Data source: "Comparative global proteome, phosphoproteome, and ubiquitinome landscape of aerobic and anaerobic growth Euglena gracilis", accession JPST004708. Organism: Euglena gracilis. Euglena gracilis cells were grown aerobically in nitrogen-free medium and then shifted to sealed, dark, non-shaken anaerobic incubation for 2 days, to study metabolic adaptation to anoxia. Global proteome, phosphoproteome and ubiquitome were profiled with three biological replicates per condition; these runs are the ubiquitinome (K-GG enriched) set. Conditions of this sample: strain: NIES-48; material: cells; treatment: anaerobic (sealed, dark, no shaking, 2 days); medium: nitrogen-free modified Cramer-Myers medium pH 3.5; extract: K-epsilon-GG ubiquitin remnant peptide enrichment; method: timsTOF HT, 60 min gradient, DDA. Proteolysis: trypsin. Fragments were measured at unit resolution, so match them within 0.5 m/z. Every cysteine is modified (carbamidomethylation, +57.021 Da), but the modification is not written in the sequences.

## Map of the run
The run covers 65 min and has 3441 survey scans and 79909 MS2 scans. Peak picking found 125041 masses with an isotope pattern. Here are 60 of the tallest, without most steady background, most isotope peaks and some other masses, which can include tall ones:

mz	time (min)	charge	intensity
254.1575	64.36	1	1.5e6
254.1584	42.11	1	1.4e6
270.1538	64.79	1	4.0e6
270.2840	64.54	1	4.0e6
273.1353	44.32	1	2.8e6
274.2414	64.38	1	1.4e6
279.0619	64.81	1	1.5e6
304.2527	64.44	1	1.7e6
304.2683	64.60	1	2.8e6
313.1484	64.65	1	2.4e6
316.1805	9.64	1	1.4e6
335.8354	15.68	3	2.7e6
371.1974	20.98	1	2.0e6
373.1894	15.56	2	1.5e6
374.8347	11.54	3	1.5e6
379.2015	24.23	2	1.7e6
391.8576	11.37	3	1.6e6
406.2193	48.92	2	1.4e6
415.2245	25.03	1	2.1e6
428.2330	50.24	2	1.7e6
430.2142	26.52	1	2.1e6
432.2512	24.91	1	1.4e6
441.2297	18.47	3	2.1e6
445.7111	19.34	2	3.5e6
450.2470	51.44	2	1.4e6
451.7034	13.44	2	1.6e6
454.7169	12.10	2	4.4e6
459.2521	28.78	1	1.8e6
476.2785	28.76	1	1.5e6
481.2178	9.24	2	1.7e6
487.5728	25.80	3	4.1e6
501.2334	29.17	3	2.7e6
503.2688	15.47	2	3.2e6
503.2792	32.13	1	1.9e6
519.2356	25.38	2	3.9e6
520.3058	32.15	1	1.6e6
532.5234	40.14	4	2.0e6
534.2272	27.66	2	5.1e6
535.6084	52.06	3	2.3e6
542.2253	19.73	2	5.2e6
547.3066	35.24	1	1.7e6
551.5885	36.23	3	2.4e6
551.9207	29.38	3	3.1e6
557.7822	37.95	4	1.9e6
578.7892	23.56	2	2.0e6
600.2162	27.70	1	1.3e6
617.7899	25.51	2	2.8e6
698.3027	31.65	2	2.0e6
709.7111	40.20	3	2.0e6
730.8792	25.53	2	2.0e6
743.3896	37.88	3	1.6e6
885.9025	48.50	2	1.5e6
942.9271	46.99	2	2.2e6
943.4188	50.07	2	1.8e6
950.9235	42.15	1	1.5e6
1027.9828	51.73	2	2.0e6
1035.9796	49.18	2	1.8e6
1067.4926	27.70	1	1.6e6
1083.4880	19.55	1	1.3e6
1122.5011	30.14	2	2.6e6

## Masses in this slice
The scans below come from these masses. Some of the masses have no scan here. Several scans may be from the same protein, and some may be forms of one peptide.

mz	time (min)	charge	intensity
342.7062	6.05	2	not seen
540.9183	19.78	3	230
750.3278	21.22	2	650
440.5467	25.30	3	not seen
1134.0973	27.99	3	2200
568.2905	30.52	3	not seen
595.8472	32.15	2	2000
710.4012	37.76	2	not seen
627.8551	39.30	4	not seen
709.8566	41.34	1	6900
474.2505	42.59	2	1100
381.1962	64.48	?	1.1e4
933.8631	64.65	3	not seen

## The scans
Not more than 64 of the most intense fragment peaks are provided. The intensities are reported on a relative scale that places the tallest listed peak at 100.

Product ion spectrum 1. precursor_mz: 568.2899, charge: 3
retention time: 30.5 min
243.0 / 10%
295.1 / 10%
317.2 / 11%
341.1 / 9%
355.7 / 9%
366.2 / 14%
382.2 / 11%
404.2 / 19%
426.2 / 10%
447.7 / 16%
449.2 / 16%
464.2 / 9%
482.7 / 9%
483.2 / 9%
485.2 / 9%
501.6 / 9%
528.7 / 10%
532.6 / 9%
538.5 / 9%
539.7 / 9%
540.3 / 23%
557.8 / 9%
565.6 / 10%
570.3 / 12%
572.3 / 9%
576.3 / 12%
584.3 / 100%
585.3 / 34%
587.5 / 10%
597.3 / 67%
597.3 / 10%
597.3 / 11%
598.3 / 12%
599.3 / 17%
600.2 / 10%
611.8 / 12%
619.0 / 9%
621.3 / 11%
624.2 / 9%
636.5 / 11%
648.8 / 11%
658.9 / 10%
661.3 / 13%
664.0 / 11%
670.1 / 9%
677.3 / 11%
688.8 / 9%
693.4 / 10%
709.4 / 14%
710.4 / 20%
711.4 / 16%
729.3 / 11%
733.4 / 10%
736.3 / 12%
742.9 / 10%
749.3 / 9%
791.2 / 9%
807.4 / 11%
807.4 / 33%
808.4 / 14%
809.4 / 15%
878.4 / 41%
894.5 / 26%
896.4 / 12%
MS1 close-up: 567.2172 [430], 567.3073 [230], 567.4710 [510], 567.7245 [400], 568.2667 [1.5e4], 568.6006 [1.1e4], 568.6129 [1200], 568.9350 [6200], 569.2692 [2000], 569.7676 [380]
Best candidate: HIDFAPQSPLGGGPPGR, probability 99%
Source protein: 40S small subunit ribosomal protein uS4 (A0A7L5NWG6, Euglena gracilis)
Marked peaks: 341.1 is b6^2, 355.7 is y8^2, 366.2 is b3, 404.2 is y9^2, 426.2 is y4, 447.7 is y10^2, 483.2 is y5, 540.3 is y6, 584.3 is b5, 585.3 is b5 isotope, 597.3 is y7, 710.4 is y8, 736.3 is b15^2, 807.4 is y9, 808.4 is y9 isotope, 809.4 is b7, 878.4 is b8-H2O, 894.5 is y10, 896.4 is b8

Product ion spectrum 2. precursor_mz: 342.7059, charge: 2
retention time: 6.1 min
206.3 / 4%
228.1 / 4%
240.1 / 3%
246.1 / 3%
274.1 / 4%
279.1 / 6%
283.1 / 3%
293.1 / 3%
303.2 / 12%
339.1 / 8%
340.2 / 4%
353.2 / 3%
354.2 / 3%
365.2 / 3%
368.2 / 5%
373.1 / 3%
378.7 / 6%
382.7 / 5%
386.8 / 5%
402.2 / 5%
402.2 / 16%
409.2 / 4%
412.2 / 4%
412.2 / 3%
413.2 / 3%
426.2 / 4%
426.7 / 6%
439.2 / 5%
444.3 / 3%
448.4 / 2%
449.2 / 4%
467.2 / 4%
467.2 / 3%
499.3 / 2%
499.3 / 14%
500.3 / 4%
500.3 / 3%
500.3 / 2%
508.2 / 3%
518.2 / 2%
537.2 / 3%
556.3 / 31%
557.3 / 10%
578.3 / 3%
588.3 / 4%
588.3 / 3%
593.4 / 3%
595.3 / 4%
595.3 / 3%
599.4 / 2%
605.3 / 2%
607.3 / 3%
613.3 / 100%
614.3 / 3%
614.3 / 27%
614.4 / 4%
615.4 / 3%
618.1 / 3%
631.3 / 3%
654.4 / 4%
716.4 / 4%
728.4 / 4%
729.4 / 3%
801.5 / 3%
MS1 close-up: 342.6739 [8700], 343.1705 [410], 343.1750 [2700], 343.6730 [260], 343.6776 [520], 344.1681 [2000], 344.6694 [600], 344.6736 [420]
Best candidate: AGGPVGVK, probability 99%
Source protein: Beta-type IP39 (b-IP39, Q65Z38, Euglena gracilis)
Marked peaks: 228.1 is y2-H2O, 246.1 is y2, 283.1 is b4, 303.2 is y3, 402.2 is y4, 439.2 is b6, 499.3 is y5, 500.3 is y5 isotope, 556.3 is y6, 557.3 is y6 isotope, 613.3 is y7, 614.3 is y7 isotope

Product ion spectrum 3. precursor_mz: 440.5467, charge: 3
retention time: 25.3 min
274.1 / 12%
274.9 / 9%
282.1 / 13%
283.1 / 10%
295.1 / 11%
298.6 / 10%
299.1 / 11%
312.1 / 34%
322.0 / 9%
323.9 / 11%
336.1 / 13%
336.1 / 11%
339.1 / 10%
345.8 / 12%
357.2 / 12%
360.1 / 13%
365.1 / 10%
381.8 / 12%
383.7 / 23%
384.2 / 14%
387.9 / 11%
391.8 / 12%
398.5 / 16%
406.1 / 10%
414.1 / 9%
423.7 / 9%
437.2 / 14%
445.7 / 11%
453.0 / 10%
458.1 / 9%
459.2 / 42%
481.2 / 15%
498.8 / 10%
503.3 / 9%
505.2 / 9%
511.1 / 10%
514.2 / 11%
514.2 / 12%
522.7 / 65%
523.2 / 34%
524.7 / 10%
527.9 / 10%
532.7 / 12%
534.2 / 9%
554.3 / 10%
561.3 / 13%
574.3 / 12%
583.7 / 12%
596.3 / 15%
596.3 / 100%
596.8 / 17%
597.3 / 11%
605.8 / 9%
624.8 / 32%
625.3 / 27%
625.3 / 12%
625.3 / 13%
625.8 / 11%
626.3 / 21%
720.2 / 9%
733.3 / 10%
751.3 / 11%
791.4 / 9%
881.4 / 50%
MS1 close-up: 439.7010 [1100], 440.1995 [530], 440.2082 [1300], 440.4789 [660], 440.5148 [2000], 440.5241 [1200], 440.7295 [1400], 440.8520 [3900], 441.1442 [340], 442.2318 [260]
Best candidate: AGFYDGLHFHR, probability 99%
Source protein: Peptidyl-prolyl cis-trans isomerase (PPIL3B, A0AA51UAN9, Euglena gracilis)
Marked peaks: 312.1 is y2, 383.7 is y6^2, 459.2 is y3, 522.7 is y8^2, 554.3 is b5, 596.3 is y4, 624.8 is y10^2, 881.4 is y7

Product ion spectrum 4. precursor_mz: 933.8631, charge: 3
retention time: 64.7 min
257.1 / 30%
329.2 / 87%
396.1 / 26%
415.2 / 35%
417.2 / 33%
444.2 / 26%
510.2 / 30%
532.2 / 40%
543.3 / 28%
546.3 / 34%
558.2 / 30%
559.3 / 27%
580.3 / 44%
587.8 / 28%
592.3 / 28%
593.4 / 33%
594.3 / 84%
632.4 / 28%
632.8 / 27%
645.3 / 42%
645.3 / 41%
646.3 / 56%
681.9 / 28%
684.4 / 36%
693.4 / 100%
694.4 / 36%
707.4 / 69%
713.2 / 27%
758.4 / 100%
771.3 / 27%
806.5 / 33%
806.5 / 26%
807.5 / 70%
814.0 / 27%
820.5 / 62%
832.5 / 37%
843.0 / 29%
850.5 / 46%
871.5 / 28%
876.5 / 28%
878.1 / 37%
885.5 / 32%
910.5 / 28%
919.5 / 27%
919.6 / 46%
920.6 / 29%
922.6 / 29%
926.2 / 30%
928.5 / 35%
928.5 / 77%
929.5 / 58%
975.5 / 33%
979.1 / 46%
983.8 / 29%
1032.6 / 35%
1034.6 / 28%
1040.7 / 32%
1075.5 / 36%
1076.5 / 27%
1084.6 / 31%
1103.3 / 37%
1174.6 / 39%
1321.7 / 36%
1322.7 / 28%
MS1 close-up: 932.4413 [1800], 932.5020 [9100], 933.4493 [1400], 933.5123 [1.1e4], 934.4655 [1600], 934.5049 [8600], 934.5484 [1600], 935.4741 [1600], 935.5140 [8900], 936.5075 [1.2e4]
Best candidate: VFVYALILIFVSLFVFGLLSNDPGR, probability 99%
Source protein: Photosystem II reaction center protein I (psbI, P30395, Euglena gracilis)
Marked peaks: 329.2 is y3, 444.2 is y4, 558.2 is y5, 580.3 is b5, 587.8 is y11^2, 645.3 is y6, 693.4 is b6, 694.4 is b6 isotope, 758.4 is y7, 806.5 is b7, 814.0 is b14^2, 871.5 is y8, 910.5 is y9-H2O, 919.6 is b8, 920.6 is b8 isotope, 928.5 is y9, 929.5 is y9 isotope, 1032.6 is b9, 1075.5 is y10, 1076.5 is y10 isotope, 1174.6 is y11, 1321.7 is y12, 1322.7 is y12 isotope

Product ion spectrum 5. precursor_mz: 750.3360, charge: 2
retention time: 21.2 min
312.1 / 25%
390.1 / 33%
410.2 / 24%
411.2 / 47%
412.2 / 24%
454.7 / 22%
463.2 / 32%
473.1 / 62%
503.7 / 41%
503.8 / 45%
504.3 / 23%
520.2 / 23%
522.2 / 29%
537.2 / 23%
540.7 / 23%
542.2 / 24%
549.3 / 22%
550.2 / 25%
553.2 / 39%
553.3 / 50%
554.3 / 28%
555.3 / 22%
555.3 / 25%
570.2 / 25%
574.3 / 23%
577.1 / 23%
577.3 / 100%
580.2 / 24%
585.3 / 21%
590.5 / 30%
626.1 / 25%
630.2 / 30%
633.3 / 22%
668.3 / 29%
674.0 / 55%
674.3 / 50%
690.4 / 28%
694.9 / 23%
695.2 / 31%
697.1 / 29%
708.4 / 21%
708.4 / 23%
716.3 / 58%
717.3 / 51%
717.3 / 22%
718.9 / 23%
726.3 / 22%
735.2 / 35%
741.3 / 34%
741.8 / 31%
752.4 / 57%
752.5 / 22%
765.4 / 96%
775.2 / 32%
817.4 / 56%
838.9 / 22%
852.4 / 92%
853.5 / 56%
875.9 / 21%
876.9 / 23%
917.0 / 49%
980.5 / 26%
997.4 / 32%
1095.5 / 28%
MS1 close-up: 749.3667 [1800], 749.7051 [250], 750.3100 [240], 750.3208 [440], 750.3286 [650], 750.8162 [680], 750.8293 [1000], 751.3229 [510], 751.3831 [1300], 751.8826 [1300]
Best candidate: unidentified

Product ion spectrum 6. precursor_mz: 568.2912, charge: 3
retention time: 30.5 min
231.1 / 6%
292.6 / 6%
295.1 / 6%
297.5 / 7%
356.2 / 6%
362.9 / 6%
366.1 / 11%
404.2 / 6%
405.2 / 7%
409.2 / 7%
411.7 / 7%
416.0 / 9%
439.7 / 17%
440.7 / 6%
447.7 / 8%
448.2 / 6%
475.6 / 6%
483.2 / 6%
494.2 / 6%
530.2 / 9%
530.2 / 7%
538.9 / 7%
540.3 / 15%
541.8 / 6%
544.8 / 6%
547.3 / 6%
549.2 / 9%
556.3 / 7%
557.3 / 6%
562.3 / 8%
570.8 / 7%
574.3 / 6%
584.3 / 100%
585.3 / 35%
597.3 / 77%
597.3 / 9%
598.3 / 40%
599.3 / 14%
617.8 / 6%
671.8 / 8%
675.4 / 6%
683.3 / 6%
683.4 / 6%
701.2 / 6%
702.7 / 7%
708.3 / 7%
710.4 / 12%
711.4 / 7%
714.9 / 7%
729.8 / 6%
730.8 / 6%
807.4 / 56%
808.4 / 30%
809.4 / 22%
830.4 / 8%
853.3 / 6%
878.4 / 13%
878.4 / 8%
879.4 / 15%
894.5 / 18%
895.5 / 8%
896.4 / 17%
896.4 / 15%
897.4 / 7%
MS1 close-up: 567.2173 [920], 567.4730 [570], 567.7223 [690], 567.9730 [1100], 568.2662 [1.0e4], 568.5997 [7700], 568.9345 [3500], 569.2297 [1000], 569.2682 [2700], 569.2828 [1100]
The same precursor as scan 1 and at about the same time. Recurring here: scan 1's y5, y6, y7, y8, y9, y9^2, y10 and y10^2.
Best candidate: HIDFAPQSPLGGGPPGR, probability 99%
Source protein: 40S small subunit ribosomal protein uS4 (A0A7L5NWG6, Euglena gracilis)
Marked peaks: 366.1 is b3, 404.2 is y9^2, 409.2 is y4-NH3, 447.7 is y10^2, 483.2 is y5, 540.3 is y6, 584.3 is b5, 585.3 is b5 isotope, 597.3 is y7, 710.4 is y8, 711.4 is y8 isotope, 807.4 is y9, 808.4 is y9 isotope, 878.4 is b8-H2O, 879.4 is b8-NH3, 894.5 is y10, 895.5 is y10 isotope, 896.4 is b8

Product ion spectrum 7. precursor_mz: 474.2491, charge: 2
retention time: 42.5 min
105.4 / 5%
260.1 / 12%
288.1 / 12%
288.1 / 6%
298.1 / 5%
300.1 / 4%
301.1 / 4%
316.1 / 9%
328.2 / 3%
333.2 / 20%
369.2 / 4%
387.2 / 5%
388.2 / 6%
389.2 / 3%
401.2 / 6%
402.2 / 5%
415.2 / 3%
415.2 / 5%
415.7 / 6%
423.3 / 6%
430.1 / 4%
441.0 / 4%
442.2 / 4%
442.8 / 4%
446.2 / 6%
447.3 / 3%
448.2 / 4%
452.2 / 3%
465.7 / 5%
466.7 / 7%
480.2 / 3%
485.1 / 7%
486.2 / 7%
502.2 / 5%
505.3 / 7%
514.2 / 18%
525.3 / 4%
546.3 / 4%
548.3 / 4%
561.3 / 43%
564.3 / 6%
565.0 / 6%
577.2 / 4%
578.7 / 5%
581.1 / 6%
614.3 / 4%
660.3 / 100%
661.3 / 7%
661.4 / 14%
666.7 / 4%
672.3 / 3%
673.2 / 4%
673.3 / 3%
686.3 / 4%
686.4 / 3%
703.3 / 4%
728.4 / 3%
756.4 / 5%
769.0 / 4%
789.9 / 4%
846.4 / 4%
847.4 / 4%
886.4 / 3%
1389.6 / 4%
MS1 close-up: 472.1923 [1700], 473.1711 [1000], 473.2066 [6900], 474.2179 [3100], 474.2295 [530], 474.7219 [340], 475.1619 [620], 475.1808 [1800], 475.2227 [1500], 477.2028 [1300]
Best candidate: TWVDLWK, probability 99%
Source protein: Beta-type IP39 (b-IP39, Q65Z38, Euglena gracilis)
Marked peaks: 260.1 is a2, 288.1 is b2, 316.1 is y2-NH3, 333.2 is y2, 369.2 is b3-H2O, 387.2 is b3, 446.2 is y3, 502.2 is b4, 561.3 is y4, 660.3 is y5, 661.3 is y5 isotope, 846.4 is y6

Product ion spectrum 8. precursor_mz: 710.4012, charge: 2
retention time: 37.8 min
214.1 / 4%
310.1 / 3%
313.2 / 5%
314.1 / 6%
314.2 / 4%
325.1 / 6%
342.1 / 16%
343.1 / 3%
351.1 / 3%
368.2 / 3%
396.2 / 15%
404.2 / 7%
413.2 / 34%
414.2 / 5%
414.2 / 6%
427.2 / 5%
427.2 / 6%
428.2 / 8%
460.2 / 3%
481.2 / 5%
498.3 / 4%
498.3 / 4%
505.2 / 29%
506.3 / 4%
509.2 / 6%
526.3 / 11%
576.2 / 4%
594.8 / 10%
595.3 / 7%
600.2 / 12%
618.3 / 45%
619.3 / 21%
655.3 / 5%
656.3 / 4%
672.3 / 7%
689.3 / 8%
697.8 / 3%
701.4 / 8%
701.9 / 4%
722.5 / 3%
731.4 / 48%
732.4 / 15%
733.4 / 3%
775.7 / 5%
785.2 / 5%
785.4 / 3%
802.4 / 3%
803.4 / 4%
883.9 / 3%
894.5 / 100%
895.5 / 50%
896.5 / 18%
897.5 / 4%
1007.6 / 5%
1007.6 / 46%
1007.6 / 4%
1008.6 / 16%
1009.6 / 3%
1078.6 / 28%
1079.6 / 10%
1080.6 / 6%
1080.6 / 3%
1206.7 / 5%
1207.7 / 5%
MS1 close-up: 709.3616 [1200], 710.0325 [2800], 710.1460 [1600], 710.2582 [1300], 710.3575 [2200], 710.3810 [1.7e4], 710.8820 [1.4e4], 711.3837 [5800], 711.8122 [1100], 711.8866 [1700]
Best candidate: VNQAIYLITTGAR, probability 99%
Source protein: 40S small subunit ribosomal protein uS7 (A0A7L5NXW3, Euglena gracilis)
Marked peaks: 214.1 is b2, 314.1 is a3, 325.1 is b3-NH3, 342.1 is b3, 396.2 is b4-NH3, 404.2 is y4, 413.2 is b4, 414.2 is b4 isotope, 498.3 is a5, 505.2 is y5, 506.3 is y5 isotope, 509.2 is b5-NH3, 526.3 is b5, 594.8 is y11-H2O^2, 618.3 is y6, 619.3 is y6 isotope, 672.3 is b6-NH3, 689.3 is b6, 701.4 is precursor-H2O^2, 731.4 is y7, 732.4 is y7 isotope, 785.4 is b7-NH3, 802.4 is b7, 894.5 is y8, 895.5 is y8 isotope, 1007.6 is y9, 1078.6 is y10, 1079.6 is y10 isotope, 1206.7 is y11

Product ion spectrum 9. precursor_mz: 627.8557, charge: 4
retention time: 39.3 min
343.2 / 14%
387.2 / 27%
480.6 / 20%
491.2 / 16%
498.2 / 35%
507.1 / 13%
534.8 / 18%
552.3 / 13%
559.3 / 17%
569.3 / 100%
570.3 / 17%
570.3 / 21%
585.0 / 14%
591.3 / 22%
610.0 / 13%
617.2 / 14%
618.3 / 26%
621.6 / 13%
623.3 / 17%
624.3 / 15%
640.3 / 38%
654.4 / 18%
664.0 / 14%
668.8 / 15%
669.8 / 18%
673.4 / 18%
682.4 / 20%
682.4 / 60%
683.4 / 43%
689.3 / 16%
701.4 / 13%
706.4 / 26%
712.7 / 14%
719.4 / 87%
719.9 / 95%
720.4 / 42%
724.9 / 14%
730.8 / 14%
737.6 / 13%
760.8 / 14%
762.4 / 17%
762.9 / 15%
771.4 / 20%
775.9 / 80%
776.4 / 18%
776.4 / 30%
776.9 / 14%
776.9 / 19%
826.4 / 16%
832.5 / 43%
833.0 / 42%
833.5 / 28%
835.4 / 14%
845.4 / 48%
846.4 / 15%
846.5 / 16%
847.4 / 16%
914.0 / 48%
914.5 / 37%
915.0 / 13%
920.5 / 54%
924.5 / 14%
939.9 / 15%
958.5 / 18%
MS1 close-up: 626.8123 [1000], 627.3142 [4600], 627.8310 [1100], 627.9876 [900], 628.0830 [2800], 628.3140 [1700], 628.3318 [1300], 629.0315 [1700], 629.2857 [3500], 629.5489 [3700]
Best candidate: RVNQAIYLITTGAREASFRTIK, probability 90%
Source protein: 40S small subunit ribosomal protein uS7 (A0A7L5NXW3, Euglena gracilis)
Marked peaks: 343.2 is y3-H2O, 498.2 is b4, 552.3 is b5-NH3, 569.3 is b5, 570.3 is b5 isotope, 618.3 is y11^2, 654.4 is a6, 668.8 is y12^2, 682.4 is b6, 701.4 is b13^2, 719.9 is y13^2, 775.9 is y14^2, 832.5 is y15^2, 845.4 is b7, 846.4 is b7 isotope, 914.0 is y16^2, 958.5 is b8

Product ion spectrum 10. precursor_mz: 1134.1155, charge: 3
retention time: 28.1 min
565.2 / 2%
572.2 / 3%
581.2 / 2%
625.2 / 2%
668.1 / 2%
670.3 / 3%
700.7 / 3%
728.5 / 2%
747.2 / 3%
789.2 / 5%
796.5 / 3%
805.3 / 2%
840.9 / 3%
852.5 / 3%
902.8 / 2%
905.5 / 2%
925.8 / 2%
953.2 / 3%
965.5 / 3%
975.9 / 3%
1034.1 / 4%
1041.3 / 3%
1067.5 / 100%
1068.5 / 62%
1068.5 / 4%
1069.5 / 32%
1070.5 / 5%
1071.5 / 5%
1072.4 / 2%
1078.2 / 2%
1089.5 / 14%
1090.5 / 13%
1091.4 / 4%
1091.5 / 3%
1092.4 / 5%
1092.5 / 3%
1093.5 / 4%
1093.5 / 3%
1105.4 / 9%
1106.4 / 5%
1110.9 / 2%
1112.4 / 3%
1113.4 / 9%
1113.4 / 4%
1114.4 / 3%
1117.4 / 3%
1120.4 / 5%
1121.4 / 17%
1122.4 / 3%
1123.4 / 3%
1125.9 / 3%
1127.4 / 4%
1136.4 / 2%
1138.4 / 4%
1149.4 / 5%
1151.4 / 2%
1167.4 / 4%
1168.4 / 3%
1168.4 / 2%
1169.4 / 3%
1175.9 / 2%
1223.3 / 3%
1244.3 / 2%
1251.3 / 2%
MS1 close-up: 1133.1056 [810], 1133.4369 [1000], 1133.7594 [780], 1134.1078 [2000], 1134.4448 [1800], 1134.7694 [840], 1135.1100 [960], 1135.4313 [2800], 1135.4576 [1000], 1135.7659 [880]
Best candidate: none found

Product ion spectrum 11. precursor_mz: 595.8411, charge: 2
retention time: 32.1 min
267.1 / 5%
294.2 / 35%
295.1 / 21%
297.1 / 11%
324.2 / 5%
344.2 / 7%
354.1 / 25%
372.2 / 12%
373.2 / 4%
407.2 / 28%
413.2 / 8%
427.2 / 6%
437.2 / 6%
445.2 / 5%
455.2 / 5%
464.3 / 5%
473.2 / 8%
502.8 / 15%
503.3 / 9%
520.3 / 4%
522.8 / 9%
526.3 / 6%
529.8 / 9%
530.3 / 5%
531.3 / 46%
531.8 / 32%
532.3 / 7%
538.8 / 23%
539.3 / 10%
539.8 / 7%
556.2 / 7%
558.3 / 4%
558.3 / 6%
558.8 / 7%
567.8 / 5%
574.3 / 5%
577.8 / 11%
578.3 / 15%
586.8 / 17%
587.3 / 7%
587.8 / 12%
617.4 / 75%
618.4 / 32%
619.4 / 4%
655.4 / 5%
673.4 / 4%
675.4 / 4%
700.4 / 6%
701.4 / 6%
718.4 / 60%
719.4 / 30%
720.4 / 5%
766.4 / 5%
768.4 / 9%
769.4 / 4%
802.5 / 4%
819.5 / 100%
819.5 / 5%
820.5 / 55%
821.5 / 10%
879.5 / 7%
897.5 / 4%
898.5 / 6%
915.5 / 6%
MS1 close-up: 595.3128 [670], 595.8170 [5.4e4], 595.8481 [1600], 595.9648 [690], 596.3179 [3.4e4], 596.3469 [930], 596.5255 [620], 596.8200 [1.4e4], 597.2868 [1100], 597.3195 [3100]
Best candidate: [+42.0106]-SK[+114.0429]TTPLLFK, probability 99%
Source protein: 40S small subunit ribosomal protein uS7 (A0A7L5NXW3, Euglena gracilis)
Marked peaks: 294.2 is y2, 344.2 is a2, 354.1 is b2-H2O, 372.2 is b2, 407.2 is y3, 445.2 is a3, 455.2 is b3-H2O, 473.2 is b3, 503.3 is y4-NH3, 520.3 is y4, 531.3 is y8^2, 556.2 is b4-H2O, 574.3 is b4, 586.8 is precursor-H2O^2, 617.4 is y5, 618.4 is y5 isotope, 700.4 is y6-H2O, 701.4 is y6-NH3, 718.4 is y6, 719.4 is y6 isotope, 766.4 is b6-H2O, 802.5 is y7-NH3, 819.5 is y7, 879.5 is b7-H2O, 897.5 is b7

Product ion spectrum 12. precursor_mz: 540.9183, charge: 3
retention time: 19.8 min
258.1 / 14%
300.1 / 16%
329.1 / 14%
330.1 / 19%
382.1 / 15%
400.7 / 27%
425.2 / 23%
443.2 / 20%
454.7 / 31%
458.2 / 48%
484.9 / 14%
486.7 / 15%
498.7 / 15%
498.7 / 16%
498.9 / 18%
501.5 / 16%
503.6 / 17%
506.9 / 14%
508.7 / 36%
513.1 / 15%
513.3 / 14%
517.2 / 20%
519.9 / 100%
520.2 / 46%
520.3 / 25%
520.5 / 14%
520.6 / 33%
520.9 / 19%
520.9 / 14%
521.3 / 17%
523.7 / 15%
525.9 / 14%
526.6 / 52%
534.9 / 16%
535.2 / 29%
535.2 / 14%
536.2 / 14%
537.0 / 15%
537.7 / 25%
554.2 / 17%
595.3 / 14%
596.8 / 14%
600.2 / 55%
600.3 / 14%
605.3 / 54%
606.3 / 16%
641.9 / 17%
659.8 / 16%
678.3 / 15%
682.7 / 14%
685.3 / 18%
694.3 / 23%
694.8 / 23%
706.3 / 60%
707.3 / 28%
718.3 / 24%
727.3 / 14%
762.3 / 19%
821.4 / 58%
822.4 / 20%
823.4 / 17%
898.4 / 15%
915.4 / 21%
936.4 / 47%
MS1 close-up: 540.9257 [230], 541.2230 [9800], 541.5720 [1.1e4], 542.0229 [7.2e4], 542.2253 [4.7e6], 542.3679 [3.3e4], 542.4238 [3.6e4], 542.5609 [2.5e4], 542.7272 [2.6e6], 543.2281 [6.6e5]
Best candidate: PGRNPYDDTGELMR, probability 99%
Source protein: Photosystem II reaction center protein I (psbI, P30395, Euglena gracilis)
Marked peaks: 400.7 is b7^2, 425.2 is b4, 458.2 is b8^2, 508.7 is b9^2, 535.2 is precursor-H2O^3, 605.3 is y5, 606.3 is y5 isotope, 685.3 is b6, 706.3 is y6, 707.3 is y6 isotope, 762.3 is y13^2, 821.4 is y7, 822.4 is y7 isotope, 915.4 is b8, 936.4 is y8

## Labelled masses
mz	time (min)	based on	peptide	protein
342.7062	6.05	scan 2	AGGPVGVK	b-IP39
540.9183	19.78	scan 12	PGRNPYDDTGELMR	psbI
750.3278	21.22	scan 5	unassigned	-
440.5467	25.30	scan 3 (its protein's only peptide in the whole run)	AGFYDGLHFHR	PPIL3B (rests on one peptide)
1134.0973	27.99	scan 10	unassigned	-
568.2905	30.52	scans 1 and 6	HIDFAPQSPLGGGPPGR	40S small subunit ribosomal protein uS4 (A0A7L5NWG6)
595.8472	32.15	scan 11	[+42.0106]-SK[+114.0429]TTPLLFK	40S small subunit ribosomal protein uS7 (A0A7L5NXW3)
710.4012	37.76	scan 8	VNQAIYLITTGAR	40S small subunit ribosomal protein uS7 (A0A7L5NXW3)
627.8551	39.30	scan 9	RVNQAIYLITTGAREASFRTIK	40S small subunit ribosomal protein uS7 (A0A7L5NXW3)
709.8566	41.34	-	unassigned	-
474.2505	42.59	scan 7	TWVDLWK	b-IP39
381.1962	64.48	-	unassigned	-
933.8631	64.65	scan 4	VFVYALILIFVSLFVFGLLSNDPGR	psbI

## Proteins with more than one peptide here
- Scans 2 and 7: 2 peptides of Beta-type IP39 (b-IP39, Q65Z38, Euglena gracilis). These scans cover residues 2-9 and 49-55 of its 264 residues.
- Scans 4 and 12: 2 peptides of Photosystem II reaction center protein I (psbI, P30395, Euglena gracilis). These scans cover residues 6-41 of its 53 residues.
- Scans 8, 9 and 11: 3 peptides of 40S small subunit ribosomal protein uS7 (A0A7L5NXW3, Euglena gracilis). These scans cover residues 2-10 and 132-153 of its 190 residues.